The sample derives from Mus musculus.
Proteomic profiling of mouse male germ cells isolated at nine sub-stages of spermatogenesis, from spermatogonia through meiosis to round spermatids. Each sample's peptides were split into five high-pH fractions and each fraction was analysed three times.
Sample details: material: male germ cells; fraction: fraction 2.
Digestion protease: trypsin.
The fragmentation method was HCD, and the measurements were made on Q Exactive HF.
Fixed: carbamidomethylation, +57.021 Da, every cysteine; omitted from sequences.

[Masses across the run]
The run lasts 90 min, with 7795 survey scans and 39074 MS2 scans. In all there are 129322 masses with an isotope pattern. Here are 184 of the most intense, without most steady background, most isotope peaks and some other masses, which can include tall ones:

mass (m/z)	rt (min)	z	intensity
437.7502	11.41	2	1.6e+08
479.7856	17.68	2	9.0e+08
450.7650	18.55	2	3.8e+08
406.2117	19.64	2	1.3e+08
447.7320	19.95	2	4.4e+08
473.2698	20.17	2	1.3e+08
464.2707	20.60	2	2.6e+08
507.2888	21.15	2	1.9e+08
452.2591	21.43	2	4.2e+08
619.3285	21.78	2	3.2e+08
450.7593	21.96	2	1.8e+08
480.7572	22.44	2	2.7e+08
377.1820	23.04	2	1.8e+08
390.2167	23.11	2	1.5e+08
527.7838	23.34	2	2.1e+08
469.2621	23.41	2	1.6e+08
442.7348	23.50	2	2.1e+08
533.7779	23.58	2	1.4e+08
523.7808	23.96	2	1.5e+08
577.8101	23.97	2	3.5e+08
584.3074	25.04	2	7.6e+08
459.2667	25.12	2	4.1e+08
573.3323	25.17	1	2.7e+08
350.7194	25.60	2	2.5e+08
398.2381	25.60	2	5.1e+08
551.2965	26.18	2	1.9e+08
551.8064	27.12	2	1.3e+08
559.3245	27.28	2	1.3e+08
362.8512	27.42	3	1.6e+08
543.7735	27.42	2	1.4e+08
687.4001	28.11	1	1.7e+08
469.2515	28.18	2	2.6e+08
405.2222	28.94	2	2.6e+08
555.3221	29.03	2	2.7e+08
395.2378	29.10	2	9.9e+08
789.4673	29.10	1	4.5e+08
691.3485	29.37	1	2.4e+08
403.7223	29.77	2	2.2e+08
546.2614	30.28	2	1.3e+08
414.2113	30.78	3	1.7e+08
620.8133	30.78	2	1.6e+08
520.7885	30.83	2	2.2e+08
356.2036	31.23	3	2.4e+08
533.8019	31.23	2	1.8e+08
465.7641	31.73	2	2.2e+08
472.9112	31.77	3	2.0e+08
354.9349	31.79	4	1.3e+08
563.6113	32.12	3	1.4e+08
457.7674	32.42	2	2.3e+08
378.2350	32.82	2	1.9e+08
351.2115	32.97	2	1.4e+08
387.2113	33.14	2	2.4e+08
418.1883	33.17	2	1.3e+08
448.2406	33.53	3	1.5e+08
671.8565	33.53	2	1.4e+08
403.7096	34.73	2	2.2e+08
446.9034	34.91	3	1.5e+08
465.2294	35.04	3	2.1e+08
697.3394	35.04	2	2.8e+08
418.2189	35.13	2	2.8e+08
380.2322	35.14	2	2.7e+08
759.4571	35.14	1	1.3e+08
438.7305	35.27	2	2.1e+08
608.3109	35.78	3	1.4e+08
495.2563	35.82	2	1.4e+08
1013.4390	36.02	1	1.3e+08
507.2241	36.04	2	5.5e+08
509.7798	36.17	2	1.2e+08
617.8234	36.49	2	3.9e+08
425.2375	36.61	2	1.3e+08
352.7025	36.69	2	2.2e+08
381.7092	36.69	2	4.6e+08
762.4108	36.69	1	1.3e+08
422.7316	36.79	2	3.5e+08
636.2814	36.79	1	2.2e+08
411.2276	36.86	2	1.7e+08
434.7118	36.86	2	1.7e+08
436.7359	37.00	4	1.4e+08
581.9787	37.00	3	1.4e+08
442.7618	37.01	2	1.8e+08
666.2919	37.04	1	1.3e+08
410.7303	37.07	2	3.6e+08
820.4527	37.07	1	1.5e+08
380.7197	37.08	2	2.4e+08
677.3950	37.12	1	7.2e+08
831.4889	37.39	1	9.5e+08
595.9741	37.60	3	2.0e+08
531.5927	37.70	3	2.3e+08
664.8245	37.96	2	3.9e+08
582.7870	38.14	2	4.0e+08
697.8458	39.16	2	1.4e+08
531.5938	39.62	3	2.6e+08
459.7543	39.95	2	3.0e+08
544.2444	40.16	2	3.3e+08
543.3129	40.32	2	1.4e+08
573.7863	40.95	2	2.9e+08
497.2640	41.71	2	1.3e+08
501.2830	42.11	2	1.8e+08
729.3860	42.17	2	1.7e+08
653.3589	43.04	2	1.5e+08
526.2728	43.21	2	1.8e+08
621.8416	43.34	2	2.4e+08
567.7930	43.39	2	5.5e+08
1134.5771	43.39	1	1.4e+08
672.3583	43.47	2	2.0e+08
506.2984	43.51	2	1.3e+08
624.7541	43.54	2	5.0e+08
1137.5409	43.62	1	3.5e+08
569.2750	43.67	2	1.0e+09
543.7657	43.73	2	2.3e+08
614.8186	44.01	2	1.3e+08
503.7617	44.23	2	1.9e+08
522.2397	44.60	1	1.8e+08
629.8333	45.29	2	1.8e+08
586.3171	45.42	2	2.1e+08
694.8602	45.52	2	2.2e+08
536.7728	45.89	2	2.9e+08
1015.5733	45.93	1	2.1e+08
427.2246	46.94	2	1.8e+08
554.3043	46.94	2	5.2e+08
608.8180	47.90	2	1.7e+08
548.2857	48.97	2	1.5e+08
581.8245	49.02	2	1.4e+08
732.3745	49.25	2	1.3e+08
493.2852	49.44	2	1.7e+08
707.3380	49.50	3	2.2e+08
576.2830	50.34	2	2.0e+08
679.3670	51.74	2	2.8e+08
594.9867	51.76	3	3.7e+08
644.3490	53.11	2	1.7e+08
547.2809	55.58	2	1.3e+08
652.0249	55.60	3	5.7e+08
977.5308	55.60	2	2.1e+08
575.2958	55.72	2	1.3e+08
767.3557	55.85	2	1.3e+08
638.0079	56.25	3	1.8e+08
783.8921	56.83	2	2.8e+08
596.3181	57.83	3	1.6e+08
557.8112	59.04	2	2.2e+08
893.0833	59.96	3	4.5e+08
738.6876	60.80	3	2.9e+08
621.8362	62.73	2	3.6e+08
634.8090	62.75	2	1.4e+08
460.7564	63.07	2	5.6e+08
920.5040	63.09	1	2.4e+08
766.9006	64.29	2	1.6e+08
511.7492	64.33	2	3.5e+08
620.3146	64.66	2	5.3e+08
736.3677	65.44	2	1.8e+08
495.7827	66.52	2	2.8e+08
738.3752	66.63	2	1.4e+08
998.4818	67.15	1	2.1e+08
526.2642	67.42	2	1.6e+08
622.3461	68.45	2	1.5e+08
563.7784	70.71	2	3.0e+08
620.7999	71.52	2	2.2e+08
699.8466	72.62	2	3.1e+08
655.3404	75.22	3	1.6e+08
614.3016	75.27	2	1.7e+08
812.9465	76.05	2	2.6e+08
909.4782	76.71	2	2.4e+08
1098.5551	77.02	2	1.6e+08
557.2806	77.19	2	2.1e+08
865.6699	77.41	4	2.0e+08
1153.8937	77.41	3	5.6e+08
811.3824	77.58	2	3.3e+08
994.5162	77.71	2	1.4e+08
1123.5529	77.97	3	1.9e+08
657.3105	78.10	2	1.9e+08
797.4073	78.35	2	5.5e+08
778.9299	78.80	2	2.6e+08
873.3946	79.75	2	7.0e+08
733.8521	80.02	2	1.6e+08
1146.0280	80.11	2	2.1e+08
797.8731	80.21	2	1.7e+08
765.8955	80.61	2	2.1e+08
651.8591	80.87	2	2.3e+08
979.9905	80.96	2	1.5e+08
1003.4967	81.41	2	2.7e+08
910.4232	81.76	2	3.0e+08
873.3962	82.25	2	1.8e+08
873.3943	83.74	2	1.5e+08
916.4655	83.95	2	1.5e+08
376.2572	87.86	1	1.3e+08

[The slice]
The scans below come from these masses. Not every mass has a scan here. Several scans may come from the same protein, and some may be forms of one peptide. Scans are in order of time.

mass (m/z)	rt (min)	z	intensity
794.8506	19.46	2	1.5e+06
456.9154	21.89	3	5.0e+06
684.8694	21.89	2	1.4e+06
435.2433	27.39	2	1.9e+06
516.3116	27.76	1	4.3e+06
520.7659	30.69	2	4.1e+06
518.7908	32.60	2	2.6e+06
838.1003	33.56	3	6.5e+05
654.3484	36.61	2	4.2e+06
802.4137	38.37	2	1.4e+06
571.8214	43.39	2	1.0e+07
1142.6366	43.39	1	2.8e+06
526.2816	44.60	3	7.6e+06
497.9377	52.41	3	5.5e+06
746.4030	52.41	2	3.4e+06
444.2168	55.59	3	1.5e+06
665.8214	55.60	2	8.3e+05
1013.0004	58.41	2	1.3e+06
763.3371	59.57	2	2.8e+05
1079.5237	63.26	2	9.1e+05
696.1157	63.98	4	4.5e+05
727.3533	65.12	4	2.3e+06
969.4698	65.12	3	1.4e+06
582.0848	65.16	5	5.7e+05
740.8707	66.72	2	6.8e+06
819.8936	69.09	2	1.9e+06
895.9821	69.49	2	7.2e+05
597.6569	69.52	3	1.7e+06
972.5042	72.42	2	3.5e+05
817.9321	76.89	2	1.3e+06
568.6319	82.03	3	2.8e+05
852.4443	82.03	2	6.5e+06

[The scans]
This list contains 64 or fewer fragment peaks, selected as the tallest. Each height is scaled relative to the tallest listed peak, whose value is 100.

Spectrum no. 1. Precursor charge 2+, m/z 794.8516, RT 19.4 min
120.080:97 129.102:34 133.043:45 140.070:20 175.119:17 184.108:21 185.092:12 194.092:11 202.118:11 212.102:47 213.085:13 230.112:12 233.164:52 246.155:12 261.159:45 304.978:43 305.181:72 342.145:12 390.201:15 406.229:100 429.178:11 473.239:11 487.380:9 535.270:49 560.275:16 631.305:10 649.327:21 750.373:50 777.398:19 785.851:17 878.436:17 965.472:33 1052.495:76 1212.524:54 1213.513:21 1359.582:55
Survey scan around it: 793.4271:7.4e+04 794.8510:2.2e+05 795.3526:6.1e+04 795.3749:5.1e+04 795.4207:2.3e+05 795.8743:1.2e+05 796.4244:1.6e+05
Candidates: {"QTFCSSQTTSNTAR": "99%"}
Assigned peaks:
120.080: imm. F
133.043: imm. C(cam)
175.119: y1
202.118: a2
212.102: b2-H2O
213.085: b2-NH3
230.112: b2
246.155: y2
649.327: y6
750.373: y7
785.851: prec-H2O++
878.436: y8
965.472: y9
1052.495: y10
1212.524: y11
1359.582: y12

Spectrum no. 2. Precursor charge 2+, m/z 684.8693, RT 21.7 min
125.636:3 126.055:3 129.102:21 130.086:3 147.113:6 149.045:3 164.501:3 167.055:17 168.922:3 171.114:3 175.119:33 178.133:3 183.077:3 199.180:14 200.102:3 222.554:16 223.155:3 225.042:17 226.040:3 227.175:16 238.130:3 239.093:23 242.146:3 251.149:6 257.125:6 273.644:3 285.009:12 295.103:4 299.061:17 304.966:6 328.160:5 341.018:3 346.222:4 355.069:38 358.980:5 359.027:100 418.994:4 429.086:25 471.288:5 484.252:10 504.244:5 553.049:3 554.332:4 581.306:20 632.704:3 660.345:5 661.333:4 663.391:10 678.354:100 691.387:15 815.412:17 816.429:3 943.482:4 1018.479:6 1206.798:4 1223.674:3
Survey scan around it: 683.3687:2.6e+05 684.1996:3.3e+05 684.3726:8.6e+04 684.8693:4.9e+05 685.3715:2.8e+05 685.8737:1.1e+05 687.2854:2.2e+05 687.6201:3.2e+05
Candidates: {"LLAQQHPPPPDR": "99%"}
Assigned peaks:
175.119: y1
199.180: a2
227.175: b2
328.160: int AQQ
484.252: y4
504.244: int PPPPD
554.332: b5
581.306: y5
660.345: y6-H2O
661.333: y6-NH3
663.391: a6
678.354: y6
691.387: b6
815.412: y7
943.482: y8

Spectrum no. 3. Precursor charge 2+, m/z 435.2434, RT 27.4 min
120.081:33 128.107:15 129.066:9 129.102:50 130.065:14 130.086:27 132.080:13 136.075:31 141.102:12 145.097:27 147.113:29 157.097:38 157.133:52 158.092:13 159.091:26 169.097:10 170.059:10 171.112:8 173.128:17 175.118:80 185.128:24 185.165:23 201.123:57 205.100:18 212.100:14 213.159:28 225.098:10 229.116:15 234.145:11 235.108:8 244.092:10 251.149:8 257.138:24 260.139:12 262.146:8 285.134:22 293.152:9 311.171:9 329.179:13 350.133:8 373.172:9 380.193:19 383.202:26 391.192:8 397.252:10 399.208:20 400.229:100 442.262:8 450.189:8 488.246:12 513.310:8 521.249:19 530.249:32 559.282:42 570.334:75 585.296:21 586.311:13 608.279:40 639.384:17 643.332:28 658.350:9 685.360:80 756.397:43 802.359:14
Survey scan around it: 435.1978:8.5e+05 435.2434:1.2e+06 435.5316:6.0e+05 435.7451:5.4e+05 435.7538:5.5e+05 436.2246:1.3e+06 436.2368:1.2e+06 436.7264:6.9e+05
Candidates: {"LAN(+0.98)GLPAGR": "99%"}
Assigned peaks:
157.133: a2
158.092: y1-NH3
175.118: y1
185.128: b2
244.092: int AN(+0.98)G
383.202: y4-NH3
400.229: y4
513.310: y5
570.334: y6
685.360: y7
756.397: y8

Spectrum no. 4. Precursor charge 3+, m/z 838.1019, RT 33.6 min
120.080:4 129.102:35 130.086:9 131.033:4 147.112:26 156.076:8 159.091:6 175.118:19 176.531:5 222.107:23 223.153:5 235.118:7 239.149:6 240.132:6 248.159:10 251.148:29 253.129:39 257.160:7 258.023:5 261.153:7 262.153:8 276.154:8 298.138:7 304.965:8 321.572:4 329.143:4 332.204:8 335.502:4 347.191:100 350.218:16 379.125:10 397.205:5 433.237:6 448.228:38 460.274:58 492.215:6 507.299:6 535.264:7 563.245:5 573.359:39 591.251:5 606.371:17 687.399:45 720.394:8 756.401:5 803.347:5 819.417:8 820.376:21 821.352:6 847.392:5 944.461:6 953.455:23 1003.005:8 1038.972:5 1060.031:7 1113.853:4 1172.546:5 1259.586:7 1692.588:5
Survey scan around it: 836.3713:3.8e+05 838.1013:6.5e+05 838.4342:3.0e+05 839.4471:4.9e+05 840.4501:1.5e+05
Candidates: {"KQHLVPAEVLHSEHSSGLEGGATK isolated at M+1": "90%"}
Assigned peaks:
120.080: b2-H2O++
129.102: y1-H2O
130.086: y1-NH3
147.112: y1
239.149: b2-H2O
240.132: b2-NH3
248.159: y2
257.160: b2
298.138: int PAE
350.218: int HLV
397.205: int VPAE
433.237: y5
507.299: b4
606.371: b5
819.417: y9
944.461: y19-H2O++
953.455: y19++
1003.005: y20++
1060.031: b20-NH3++
1172.546: y12
1259.586: y13

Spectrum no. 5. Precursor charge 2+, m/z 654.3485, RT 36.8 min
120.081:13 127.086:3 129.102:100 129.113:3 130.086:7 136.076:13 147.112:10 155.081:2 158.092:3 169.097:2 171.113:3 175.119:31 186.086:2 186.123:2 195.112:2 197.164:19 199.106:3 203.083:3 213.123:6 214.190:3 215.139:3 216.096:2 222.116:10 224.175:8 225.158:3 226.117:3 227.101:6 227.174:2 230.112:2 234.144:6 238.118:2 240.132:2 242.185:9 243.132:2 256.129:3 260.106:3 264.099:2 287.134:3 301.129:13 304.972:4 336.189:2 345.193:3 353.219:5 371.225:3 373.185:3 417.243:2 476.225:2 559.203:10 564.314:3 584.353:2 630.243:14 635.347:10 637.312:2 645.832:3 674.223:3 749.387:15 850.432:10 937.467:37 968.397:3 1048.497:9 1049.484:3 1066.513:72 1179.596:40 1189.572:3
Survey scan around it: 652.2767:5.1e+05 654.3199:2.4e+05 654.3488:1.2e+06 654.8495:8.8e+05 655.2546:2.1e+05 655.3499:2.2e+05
Candidates: {"KLESTNAFLER": "99%"}
Assigned peaks:
120.081: imm. F
129.113: imm. R
158.092: y1-NH3
175.119: y1
186.086: int NA
214.190: a2
215.139: int LE-CO
216.096: int TN
224.175: b2-H2O
225.158: b2-NH3
242.185: b2
243.132: int LE
287.134: y2-NH3
353.219: b3-H2O
371.225: b3
417.243: y3
564.314: y4
635.347: y5
645.832: prec-NH3++
749.387: y6
850.432: y7
937.467: y8
1048.497: y9-H2O
1049.484: y9-NH3
1066.513: y9
1179.596: y10

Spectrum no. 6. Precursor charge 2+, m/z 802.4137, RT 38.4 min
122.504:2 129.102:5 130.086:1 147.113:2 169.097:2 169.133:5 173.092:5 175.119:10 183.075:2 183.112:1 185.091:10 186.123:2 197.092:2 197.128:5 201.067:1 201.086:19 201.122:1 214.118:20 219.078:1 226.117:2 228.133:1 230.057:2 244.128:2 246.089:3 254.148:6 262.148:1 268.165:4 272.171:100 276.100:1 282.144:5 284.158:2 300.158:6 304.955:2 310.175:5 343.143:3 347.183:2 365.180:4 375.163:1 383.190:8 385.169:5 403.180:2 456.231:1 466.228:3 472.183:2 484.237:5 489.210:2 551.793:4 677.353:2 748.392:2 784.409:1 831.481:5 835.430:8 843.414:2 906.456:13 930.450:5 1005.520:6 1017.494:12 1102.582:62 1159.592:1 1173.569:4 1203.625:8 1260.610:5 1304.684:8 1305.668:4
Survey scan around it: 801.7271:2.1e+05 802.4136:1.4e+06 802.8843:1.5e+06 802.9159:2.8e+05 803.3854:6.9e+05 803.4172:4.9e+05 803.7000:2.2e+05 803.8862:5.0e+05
Candidates: {"EAVTTPVASATQSVSR": "99%"}
Assigned peaks:
169.133: int PV-CO
173.092: a2
175.119: y1
183.075: b2-H2O
183.112: int VT-H2O
197.128: int PV
201.086: b2
201.122: int VT
262.148: y2
268.165: int PVA
282.144: b3-H2O
300.158: b3
383.190: b4-H2O
484.237: b5-H2O
551.793: y11++
677.353: y6
748.392: y7
835.430: y8
906.456: y9
1005.520: y10
1102.582: y11
1203.625: y12
1304.684: y13

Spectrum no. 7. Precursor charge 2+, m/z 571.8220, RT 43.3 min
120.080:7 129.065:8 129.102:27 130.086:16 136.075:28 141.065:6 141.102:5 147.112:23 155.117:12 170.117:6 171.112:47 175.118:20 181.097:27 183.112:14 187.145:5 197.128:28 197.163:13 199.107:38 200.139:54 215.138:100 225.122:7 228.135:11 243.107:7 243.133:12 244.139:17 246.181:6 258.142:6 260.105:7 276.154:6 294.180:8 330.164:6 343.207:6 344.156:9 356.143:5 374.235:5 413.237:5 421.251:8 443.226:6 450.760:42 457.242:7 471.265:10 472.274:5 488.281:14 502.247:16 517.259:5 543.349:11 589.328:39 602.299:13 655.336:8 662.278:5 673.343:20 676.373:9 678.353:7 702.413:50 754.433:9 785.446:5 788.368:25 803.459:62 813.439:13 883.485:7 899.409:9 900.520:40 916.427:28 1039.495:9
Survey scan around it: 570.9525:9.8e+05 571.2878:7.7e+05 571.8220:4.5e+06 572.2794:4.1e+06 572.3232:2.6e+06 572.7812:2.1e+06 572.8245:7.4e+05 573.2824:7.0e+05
Candidates: {"ELPTLTNQVK": "99%"}
Assigned peaks:
129.102: y1-H2O
130.086: y1-NH3
147.112: y1
181.097: int PT-H2O
199.107: int PT
200.139: int QV-CO
215.138: a2
225.122: b2-H2O
228.135: int QV
243.107: int NQ
243.133: b2
246.181: y2
344.156: int TNQ
374.235: y3
413.237: int PTLT
443.226: int TNQV
450.760: y8++
457.242: int LTNQ
488.281: y4
589.328: y5
655.336: int PTLTNQ
702.413: y6
785.446: y7-H2O
803.459: y7
883.485: y8-NH3
900.520: y8
Another precursor seems to contribute: AVLHPTGPLYCPEEK/3 at m/z 570.95, with b2 171.112, y2 276.154, b4 421.251, y4 502.247, y5 662.278, b7 676.373

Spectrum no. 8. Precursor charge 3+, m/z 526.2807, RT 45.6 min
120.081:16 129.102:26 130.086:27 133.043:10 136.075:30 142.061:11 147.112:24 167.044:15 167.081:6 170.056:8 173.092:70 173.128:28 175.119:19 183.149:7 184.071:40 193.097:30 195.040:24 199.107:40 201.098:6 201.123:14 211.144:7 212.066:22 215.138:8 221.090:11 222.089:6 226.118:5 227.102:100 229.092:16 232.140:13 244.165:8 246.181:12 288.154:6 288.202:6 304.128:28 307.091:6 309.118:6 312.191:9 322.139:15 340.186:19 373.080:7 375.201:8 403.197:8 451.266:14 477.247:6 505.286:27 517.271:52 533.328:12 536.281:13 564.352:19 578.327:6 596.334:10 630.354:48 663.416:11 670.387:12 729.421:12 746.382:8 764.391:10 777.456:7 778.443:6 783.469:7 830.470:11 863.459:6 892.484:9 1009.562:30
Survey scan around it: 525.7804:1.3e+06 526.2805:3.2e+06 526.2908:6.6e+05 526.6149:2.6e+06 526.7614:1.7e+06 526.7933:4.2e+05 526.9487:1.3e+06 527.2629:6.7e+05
Candidates: {"NNPEIPELHSTVVK": "99%"}
Assigned peaks:
129.102: y1-H2O
130.086: y1-NH3
147.112: y1
173.128: y3++
201.098: a2
212.066: b2-NH3
215.138: y4-NH3++
229.092: b2
246.181: y2
288.154: int STV
309.118: b3-NH3
340.186: int PEI
477.247: int PELH
505.286: y9++
533.328: y5
670.387: y6
783.469: y7
1009.562: y9

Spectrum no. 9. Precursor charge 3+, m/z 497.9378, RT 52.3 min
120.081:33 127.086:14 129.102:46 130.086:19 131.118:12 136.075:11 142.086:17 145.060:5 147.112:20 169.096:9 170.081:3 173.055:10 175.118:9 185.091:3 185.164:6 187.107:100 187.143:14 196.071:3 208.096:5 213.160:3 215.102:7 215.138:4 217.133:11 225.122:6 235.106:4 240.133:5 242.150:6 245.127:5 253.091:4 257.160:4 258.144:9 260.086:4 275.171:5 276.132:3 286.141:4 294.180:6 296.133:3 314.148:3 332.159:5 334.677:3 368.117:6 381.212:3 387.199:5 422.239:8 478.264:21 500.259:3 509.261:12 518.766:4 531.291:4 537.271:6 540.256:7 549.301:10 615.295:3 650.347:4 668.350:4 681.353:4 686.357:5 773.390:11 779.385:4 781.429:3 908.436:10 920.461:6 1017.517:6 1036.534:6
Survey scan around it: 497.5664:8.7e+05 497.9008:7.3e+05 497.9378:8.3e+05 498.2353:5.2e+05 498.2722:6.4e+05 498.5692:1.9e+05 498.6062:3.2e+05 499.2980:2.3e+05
Candidates: {"LQTLKEELDFQK": "99%"}
Assigned peaks:
120.081: imm. F
129.102: y1-H2O
130.086: y1-NH3
147.112: y1
225.122: b2-NH3
242.150: b2
257.160: y2-H2O
258.144: y2-NH3
275.171: y2
422.239: y3
518.766: y8++
537.271: y4
650.347: y5
681.353: y11-NH3++
779.385: y6
908.436: y7
1036.534: y8

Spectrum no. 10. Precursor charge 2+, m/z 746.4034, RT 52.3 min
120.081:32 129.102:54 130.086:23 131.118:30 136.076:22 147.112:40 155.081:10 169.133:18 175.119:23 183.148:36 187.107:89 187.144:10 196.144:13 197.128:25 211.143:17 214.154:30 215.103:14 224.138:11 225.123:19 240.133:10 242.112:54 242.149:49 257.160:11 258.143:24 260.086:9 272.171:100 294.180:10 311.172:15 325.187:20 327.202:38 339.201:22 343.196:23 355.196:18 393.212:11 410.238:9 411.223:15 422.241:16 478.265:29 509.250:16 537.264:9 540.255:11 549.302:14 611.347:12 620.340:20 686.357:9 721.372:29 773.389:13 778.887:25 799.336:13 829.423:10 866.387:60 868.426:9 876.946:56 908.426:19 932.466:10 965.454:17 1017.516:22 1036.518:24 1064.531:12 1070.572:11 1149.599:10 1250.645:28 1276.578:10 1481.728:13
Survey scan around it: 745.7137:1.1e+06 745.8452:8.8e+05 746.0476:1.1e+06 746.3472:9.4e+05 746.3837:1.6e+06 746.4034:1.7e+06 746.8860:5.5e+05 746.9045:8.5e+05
Same neutral mass as scan 9, in a different charge state and at about the same time. The peaks in common include scan 9's b2, y1, y3, y4, y7 and y8.
Candidates: {"LQTLKEELDFQK": "99%"}
Assigned peaks:
120.081: imm. F
129.102: y1-H2O
130.086: y1-NH3
147.112: y1
214.154: a2
224.138: b2-H2O
225.123: b2-NH3
242.149: b2
257.160: y2-H2O
258.143: y2-NH3
325.187: b3-H2O
343.196: b3
422.241: y3
537.264: y4
908.426: y7
1036.518: y8
1070.572: b9
1149.599: y9
1250.645: y10

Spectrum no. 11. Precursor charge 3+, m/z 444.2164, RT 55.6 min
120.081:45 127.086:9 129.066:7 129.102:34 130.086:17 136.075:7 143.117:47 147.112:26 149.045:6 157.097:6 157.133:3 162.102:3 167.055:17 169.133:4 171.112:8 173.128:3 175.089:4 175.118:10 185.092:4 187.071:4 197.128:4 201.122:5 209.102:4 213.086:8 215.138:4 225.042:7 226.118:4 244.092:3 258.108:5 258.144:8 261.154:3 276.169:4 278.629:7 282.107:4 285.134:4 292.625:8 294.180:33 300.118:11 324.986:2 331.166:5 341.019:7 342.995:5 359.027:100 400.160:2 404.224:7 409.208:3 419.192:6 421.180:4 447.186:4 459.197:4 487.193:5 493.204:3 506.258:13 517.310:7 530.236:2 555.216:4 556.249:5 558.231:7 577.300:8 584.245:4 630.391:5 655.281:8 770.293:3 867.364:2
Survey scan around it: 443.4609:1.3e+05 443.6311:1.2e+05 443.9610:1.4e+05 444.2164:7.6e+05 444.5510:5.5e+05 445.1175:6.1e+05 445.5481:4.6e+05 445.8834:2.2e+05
Candidates: {"GLPSDFHAPDFK": "99%"}
Assigned peaks:
120.081: imm. F
129.102: y1-H2O
130.086: y1-NH3
143.117: a2
147.112: y1
171.112: b2
276.169: y2-H2O
282.107: int PSD-H2O
294.180: y2
300.118: int PSD
400.160: int DFH
409.208: y3
421.180: int HAPD
447.186: int PSDF
487.193: int SDFH
506.258: y4
577.300: y5
584.245: int PSDFH
655.281: int PSDFHA

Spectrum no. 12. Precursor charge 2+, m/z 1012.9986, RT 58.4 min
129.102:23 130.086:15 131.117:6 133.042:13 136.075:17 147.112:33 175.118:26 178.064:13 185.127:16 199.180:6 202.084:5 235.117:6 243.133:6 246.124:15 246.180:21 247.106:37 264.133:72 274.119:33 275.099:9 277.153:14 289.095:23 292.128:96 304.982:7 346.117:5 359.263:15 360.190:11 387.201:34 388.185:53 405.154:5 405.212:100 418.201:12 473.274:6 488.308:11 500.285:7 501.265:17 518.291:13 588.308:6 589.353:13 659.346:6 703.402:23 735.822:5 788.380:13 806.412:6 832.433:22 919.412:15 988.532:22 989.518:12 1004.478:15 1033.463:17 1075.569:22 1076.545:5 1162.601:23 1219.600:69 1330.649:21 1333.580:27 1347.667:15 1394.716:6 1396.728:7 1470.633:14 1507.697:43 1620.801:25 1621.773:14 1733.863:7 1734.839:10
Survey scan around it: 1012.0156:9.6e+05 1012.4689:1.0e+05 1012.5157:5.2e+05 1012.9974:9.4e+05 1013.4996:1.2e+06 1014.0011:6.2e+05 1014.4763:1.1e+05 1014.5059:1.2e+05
Candidates: {"QYLLCQGSSGVENTELVK": "99%"}
Assigned peaks:
129.102: y1-H2O
130.086: y1-NH3
133.042: imm. C(cam)
136.075: imm. Y
147.112: y1
243.133: int EL
246.180: y2
264.133: a2
274.119: b2-H2O
275.099: b2-NH3
277.153: int YL
289.095: int CQ
292.128: b2
346.117: int CQG
359.263: y3
387.201: b3-H2O
388.185: b3-NH3
405.212: b3
488.308: y4
500.285: b4-H2O
501.265: b4-NH3
518.291: b4
589.353: y5
703.402: y6
788.380: b6-H2O
832.433: y7
988.532: y9
1004.478: prec-NH3++
1075.569: y10
1162.601: y11
1219.600: y12
1330.649: y13-NH3
1347.667: y13
1507.697: y14
1620.801: y15
1733.863: y16
Another precursor seems to contribute: LALEQHNWNMEAAVQDR/2 at m/z 1012.98, with y1 175.118, b2 185.127, y3 418.201, y5 588.308, y6 659.346, b7 806.412, y9 1033.463, y11 1333.580

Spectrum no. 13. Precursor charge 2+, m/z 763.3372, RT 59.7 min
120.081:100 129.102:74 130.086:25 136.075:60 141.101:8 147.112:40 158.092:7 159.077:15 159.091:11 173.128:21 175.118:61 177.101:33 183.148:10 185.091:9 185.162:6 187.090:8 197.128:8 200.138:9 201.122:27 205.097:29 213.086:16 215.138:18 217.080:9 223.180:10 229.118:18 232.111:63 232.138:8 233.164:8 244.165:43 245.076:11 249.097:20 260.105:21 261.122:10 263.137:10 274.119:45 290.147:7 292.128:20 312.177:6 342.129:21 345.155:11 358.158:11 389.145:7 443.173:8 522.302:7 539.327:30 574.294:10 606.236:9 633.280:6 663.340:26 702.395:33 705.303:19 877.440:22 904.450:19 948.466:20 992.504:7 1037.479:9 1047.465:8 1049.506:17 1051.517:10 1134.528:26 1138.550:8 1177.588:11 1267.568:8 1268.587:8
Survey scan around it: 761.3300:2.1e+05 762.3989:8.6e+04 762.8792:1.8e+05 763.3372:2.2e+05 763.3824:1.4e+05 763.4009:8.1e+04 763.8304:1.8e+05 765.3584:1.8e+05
Candidates: {"DEFPCGFVSPTNR": "85%"}
Assigned peaks:
120.081: imm. F
158.092: y1-NH3
175.118: y1
217.080: a2
245.076: b2
574.294: y5
877.440: y8
1037.479: y9
1134.528: y10

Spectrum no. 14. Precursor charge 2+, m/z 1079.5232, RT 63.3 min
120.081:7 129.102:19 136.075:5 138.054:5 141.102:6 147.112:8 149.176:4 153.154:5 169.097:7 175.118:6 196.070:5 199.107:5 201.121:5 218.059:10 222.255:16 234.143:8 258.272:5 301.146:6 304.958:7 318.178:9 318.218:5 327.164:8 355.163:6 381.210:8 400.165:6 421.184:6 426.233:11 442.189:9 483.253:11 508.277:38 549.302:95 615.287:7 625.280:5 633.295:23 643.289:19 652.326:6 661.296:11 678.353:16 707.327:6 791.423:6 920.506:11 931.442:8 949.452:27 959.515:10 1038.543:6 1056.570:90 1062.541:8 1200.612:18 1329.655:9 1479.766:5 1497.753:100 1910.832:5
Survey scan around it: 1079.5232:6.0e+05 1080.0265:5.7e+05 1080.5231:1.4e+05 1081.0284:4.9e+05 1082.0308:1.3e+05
Candidates: {"SGVGCSLPAEGSPPALEPAFSK": "99%"}
Assigned peaks:
120.081: imm. F
129.102: y1-H2O
141.102: int PA-CO
147.112: y1
169.097: int PA
201.121: int SL
218.059: int GC
234.143: y2
301.146: b4
355.163: int PAEG
381.210: y3
442.189: int PAEGS
508.277: int PPALE
549.302: y5
633.295: a7
643.289: b7-H2O
661.296: b7
678.353: y6
791.423: y7
949.452: y19-NH3++
959.515: y9
1038.543: y10-H2O
1056.570: y10
1200.612: y12
1329.655: y13
1479.766: y15-H2O
1497.753: y15

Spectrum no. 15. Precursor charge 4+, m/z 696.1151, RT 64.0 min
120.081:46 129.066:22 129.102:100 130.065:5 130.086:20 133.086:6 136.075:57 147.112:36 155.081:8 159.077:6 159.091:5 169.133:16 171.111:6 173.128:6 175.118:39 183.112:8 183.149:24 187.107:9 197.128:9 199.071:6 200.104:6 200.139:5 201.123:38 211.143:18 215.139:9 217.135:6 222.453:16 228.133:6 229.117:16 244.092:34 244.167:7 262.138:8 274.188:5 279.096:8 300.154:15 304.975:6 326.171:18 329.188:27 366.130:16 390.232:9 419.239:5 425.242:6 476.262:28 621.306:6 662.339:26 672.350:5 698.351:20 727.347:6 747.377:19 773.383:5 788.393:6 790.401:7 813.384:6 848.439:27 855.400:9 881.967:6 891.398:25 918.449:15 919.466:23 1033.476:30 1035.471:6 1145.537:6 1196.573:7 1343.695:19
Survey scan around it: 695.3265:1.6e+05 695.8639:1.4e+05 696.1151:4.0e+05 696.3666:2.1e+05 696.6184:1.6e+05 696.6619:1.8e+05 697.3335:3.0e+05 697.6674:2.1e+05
Candidates: {"IPINCEQQVNLKPIDVATDEIKDK isolated at M+1": "99%"}
Assigned peaks:
129.102: y1-H2O
130.086: y1-NH3
147.112: y1
183.149: a2
187.107: y3-NH3++
211.143: b2
262.138: y2
326.171: int PID
390.232: y3
672.350: y12++
727.347: b6
747.377: y6
848.439: y7
855.400: b7
881.967: b15++
919.466: y8
1196.573: b10
1343.695: y12

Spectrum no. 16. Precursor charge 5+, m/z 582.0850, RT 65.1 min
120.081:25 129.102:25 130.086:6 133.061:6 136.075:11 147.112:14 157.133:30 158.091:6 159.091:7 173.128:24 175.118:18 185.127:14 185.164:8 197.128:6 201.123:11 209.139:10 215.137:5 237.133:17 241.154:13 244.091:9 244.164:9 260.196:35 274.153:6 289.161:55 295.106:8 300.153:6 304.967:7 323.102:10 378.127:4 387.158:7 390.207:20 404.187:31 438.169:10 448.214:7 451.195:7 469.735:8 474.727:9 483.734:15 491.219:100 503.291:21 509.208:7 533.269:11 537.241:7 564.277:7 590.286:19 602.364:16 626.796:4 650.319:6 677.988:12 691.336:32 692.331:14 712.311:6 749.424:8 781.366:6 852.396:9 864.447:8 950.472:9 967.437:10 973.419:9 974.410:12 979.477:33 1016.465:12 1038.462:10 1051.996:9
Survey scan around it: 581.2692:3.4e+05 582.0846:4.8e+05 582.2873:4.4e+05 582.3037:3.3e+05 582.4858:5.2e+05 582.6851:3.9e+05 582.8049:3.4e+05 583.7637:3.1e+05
Candidates: {"HVDKGTAEGAVDAMLVHGQDAITVSN(+0.98)GGR": "90%"}
Assigned peaks:
157.133: int AI-CO
158.091: y1-NH3
173.128: int TV-CO
175.118: y1
185.127: int AI
197.128: int IT-H2O
201.123: int TV
209.139: a2
215.137: int IT
237.133: b2
244.091: int QD
289.161: y3
300.153: int DAI
387.158: y4-NH3
404.187: y4
438.169: int HGQD
448.214: b9++
474.727: b10-H2O++
483.734: b10++
491.219: y5
533.269: b11++
590.286: y6
677.988: b20+++
691.336: y7
692.331: b7-NH3
1051.996: b21++

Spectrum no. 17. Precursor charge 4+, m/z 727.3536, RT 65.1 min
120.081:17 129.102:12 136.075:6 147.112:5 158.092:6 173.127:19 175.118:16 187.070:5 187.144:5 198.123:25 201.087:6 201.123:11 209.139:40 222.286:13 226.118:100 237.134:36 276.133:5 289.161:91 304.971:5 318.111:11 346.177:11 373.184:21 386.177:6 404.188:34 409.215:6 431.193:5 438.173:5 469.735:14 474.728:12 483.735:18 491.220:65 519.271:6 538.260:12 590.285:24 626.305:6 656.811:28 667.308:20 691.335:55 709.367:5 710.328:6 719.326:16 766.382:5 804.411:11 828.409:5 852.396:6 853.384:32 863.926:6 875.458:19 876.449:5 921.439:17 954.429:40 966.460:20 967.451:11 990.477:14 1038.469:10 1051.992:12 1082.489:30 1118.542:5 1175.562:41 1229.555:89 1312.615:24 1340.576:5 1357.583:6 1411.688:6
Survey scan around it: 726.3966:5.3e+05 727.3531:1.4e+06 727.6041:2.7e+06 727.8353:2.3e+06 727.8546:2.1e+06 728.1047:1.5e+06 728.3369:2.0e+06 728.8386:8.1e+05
Same neutral mass as scan 16, at another charge and at about the same time. The peaks in common include scan 16's b10++, b21++, y1, y3, y4, y5, y6 and y7.
Candidates: {"HVDKGTAEGAVDAMLVHGQDAITVSN(+0.98)GGR": "98%"}
Assigned peaks:
158.092: y1-NH3
173.127: int TV-CO
175.118: y1
187.070: int EG
201.087: int AE
201.123: int TV
209.139: a2
237.134: b2
289.161: y3
318.111: int DAM
386.177: y4-H2O
404.188: y4
431.193: int DAML
438.173: int HGQD
474.728: b10-H2O++
483.735: b10++
491.220: y5
519.271: b5-H2O
590.285: y6
626.305: b13++
656.811: y13++
691.335: y7
709.367: b7
804.411: y8
828.409: y16++
863.926: y17++
875.458: y9
921.439: y18++
966.460: b10
990.477: y10
1051.992: b21++
1118.542: y11
1175.562: y12
1312.615: y13
1411.688: y14

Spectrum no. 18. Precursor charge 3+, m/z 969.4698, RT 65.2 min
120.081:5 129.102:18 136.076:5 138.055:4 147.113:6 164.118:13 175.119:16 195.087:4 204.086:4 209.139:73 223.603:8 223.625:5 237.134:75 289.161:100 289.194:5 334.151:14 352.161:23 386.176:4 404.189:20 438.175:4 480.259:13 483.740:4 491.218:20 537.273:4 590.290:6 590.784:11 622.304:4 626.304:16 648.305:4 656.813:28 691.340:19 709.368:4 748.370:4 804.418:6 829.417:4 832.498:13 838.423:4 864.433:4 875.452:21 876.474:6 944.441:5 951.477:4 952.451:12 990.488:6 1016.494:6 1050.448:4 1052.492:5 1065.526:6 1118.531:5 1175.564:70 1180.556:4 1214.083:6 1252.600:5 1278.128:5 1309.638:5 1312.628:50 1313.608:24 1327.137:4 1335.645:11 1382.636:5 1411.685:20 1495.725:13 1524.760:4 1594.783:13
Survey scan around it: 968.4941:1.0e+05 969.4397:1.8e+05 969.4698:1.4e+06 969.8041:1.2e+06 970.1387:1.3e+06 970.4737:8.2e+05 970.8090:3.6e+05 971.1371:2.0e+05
Same neutral mass as scan 16, at another charge and at about the same time. Recurring here: that scan's b2, b10++, y1, y3, y4, y5, y6 and y7.
Candidates: {"HVDKGTAEGAVDAMLVHGQDAITVSN(+0.98)GGR": "99%"}
Assigned peaks:
175.119: y1
195.087: int HG
209.139: a2
237.134: b2
289.161: y3
334.151: b3-H2O
352.161: b3
386.176: y4-H2O
404.189: y4
438.175: int HGQD
480.259: b4
483.740: b10++
491.218: y5
537.273: b5
590.290: y6
590.784: b12++
626.304: b13++
648.305: y13-NH3++
656.813: y13++
691.340: y7
709.368: b7
748.370: b15++
804.418: y8
875.452: y9
990.488: y10
1016.494: b20++
1065.526: b11
1118.531: y11
1175.564: y12
1180.556: b12
1214.083: y25++
1278.128: y26++
1309.638: b26++
1312.628: y13
1327.137: y27-NH3++
1335.645: y27++
1382.636: b14
1411.685: y14
1495.725: b15
1524.760: y15
1594.783: b16

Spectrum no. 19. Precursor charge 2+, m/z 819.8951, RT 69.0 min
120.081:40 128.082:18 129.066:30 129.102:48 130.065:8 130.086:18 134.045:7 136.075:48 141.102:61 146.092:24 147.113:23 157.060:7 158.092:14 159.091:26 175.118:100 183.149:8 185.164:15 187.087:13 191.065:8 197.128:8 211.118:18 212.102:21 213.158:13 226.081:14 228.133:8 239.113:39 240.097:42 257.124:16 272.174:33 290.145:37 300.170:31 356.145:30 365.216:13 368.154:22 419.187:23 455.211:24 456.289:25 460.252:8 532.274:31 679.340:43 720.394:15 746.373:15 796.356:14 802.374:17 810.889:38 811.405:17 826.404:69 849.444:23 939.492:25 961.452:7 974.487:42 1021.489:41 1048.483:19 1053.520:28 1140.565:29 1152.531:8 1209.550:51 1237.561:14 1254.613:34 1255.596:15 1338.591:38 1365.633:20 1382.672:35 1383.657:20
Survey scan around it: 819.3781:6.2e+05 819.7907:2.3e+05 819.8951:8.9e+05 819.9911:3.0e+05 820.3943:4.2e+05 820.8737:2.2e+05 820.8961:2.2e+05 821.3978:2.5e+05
Candidates: {"QQQNSNIFFLEDR": "99%"}
Assigned peaks:
120.081: imm. F
158.092: y1-NH3
175.118: y1
228.133: int NI
239.113: b2-H2O
240.097: b2-NH3
257.124: b2
290.145: y2
368.154: b3-NH3
419.187: y3
532.274: y4
679.340: y5
796.356: b7-NH3
810.889: prec-H2O++
826.404: y6
939.492: y7
1140.565: y9
1254.613: y10
1365.633: y11-NH3
1382.672: y11

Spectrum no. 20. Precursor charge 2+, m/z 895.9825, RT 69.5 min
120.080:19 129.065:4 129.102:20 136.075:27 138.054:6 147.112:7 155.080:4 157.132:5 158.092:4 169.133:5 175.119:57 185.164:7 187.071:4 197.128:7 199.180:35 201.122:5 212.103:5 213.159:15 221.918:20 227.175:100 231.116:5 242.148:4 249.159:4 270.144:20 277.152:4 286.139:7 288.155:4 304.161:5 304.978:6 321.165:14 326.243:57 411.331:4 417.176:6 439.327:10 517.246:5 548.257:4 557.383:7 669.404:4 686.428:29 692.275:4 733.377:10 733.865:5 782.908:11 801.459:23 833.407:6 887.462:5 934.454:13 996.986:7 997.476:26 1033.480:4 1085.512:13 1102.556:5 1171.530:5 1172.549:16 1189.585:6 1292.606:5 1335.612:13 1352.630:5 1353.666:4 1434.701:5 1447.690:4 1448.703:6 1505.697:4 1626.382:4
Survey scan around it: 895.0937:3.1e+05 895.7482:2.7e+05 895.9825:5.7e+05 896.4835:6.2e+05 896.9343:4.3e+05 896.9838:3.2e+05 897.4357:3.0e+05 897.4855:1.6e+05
Candidates: {"LLVLYSGEDDELLRR": "99%"}
Assigned peaks:
136.075: imm. Y
158.092: y1-NH3
175.119: y1
185.164: int LV-CO
187.071: int GE
199.180: a2
213.159: int LV
227.175: b2
249.159: int LY-CO
277.152: int LY
326.243: b3
411.331: a4
439.327: b4
557.383: y4
669.404: y5-NH3
686.428: y5
733.377: y12++
782.908: y13++
801.459: y6
887.462: prec-NH3++
1085.512: y9-NH3
1102.556: y9
1172.549: y10-NH3
1189.585: y10
1335.612: y11-NH3
1352.630: y11
1447.690: y12-H2O
1448.703: y12-NH3

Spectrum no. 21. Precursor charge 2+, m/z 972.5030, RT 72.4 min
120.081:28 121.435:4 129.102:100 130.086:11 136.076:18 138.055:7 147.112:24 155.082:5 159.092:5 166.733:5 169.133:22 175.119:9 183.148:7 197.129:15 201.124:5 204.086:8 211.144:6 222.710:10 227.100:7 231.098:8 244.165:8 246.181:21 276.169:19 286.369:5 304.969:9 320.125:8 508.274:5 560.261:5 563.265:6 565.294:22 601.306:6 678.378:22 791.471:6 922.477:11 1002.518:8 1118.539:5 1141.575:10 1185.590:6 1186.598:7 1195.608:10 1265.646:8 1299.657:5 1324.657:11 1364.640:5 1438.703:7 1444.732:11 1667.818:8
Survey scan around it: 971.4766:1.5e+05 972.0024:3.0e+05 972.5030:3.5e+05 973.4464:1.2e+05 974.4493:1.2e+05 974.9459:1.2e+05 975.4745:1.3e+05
Candidates: {"FKTELESTSEIIGFDVK isolated at M+1": "99%"}
Assigned peaks:
120.081: imm. F
129.102: y1-H2O
130.086: y1-NH3
147.112: y1
246.181: y2
276.169: b2
320.125: int GFD
508.274: y4
565.294: y5
678.378: y6
791.471: y7
1195.608: y11
1324.657: y12
1667.818: y15

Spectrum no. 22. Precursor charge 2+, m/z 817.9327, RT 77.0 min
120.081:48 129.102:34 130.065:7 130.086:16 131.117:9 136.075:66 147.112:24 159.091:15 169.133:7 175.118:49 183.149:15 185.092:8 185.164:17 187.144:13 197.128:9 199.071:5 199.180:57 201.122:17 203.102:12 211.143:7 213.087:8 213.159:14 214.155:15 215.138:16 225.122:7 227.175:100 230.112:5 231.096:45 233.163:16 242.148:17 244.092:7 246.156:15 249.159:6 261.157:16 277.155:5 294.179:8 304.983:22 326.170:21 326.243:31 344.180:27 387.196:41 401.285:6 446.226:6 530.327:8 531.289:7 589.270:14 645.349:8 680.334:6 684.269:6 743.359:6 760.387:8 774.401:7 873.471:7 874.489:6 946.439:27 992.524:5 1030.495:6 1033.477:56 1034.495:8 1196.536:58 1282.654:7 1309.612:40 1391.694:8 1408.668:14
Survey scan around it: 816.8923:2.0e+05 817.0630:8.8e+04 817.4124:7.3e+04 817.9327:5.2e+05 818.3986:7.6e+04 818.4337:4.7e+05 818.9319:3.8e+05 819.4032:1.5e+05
Compared with scan 20, the neutral mass is about 156.10 Da lighter. The peaks in common include that scan's b2, b3 and y1. Moved by the same mass: scan 20's y4 to 401.285 (y3 here), y5 to 530.327 (y4 here), y6 to 645.349 (y5 here), y9 to 946.439 (y8 here), y10 to 1033.477 (y9 here).
Candidates: {"LLVLYSGEDDELLR": "99%"}
Assigned peaks:
136.075: imm. Y
175.118: y1
185.164: int LV-CO
199.180: a2
213.159: int LV
227.175: b2
249.159: int LY-CO
277.155: int LY
326.243: b3
401.285: y3
530.327: y4
645.349: y5
743.359: y6-NH3
760.387: y6
946.439: y8
1033.477: y9
1196.536: y10
1309.612: y11
1408.668: y12

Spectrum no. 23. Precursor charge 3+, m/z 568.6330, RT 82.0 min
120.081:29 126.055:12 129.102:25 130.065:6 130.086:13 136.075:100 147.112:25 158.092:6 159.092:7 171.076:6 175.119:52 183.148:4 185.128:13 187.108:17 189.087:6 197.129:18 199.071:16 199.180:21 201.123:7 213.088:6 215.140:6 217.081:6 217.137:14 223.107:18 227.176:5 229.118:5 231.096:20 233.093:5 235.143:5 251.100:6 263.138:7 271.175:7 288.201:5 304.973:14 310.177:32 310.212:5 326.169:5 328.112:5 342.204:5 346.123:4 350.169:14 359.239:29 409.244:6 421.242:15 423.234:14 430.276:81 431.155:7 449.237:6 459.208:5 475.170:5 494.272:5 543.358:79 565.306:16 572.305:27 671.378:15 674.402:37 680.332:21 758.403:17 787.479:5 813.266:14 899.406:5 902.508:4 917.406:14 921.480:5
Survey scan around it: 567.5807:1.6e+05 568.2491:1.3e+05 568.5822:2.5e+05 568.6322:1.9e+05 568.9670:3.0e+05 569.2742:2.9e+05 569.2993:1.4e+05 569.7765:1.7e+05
Candidates: {"LLDTEETDLMLAALR": "99%"}
Assigned peaks:
158.092: y1-NH3
175.119: y1
199.180: a2
227.176: b2
271.175: y2-NH3
288.201: y2
328.112: int DTE-H2O
342.204: b3
346.123: int DTE
359.239: y3
430.276: y4
459.208: int LDTE
543.358: y5
674.402: y6
787.479: y7
899.406: b8-H2O
902.508: y8
917.406: b8
Another precursor seems to contribute: ESYSVYVYK/2 at m/z 569.27, with y1 147.112, b2 217.081, y2 310.177, y3 409.244, y4 572.305, y5 671.378, y6 758.403

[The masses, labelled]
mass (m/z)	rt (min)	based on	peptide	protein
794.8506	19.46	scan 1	QTFCSSQTTSNTAR	Polr3e
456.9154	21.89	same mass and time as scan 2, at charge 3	LLAQQHPPPPDR	Prrc2c
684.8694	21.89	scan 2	LLAQQHPPPPDR	Prrc2c
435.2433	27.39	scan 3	LAN(+0.98)GLPAGR	Polr3e
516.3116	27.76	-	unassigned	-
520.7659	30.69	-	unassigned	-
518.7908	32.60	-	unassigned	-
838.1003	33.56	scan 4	KQHLVPAEVLHSEHSSGLEGGATK isolated at M+1	Ddx31
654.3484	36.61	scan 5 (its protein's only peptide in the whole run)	KLESTNAFLER	Mphosph8 (rests on one peptide)
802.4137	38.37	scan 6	EAVTTPVASATQSVSR	Rbl1
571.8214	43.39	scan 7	ELPTLTNQVK	Rad51ap1
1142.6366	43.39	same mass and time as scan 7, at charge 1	ELPTLTNQVK	Rad51ap1
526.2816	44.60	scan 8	NNPEIPELHSTVVK	Ddx31
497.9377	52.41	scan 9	LQTLKEELDFQK	Lmna
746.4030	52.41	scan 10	LQTLKEELDFQK	Lmna
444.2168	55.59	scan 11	GLPSDFHAPDFK	Rbl1
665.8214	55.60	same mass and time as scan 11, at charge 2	GLPSDFHAPDFK	Rbl1
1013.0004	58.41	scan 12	QYLLCQGSSGVENTELVK	Polr3e
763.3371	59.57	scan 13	DEFPCGFVSPTNR	Dock11
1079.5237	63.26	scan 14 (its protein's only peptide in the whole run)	SGVGCSLPAEGSPPALEPAFSK	Tti2 (rests on one peptide)
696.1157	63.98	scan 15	IPINCEQQVNLKPIDVATDEIKDK isolated at M+1	Dock11
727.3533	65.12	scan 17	HVDKGTAEGAVDAMLVHGQDAITVSN(+0.98)GGR	Emc1
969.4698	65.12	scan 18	HVDKGTAEGAVDAMLVHGQDAITVSN(+0.98)GGR	Emc1
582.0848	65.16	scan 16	HVDKGTAEGAVDAMLVHGQDAITVSN(+0.98)GGR	Emc1
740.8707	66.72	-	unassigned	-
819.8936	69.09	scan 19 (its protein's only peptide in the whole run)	QQQNSNIFFLEDR	Asdurf (rests on one peptide)
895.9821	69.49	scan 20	LLVLYSGEDDELLRR	Unc45a
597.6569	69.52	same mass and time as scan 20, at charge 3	LLVLYSGEDDELLRR	Unc45a
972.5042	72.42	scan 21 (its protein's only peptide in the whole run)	FKTELESTSEIIGFDVK isolated at M+1	Mphosph8 (rests on one peptide)
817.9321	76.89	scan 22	LLVLYSGEDDELLR	Unc45a
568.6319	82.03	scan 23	LLDTEETDLMLAALR	Unc45a
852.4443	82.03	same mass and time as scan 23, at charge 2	LLDTEETDLMLAALR	Unc45a

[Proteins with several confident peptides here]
- Scans 1, 3 and 12: 3 peptides of DNA-directed RNA polymerase III subunit RPC5 (Polr3e, Q9CZT4). These scans cover residues 100-113, 223-240 and 532-540 of its 710 residues.
- Scans 4 and 8: 2 peptides of ATP-dependent DNA helicase DDX31 (Ddx31, Q6NZQ2). These scans cover residues 80-93 and 642-665 of its 687 residues.
- Scans 5 and 21: 2 peptides of M-phase phosphoprotein 8 (Mphosph8, Q3TYA6). These scans cover residues 182-198 and 345-355 of its 858 residues.
- Scans 6 and 11: 2 peptides of Retinoblastoma-like protein 1 (Rbl1, Q64701). These scans cover residues 229-240 and 381-396 of its 1063 residues.
- Scans 13 and 15: 2 peptides of Dedicator of cytokinesis protein 11 (Dock11, A2AF47). These scans cover residues 1200-1212 and 1902-1925 of its 2073 residues.
- Scans 20, 22 and 23: 3 peptides of Protein unc-45 homolog A (Unc45a, Q99KD5). These scans cover residues 203-217 and 822-836 of its 944 residues.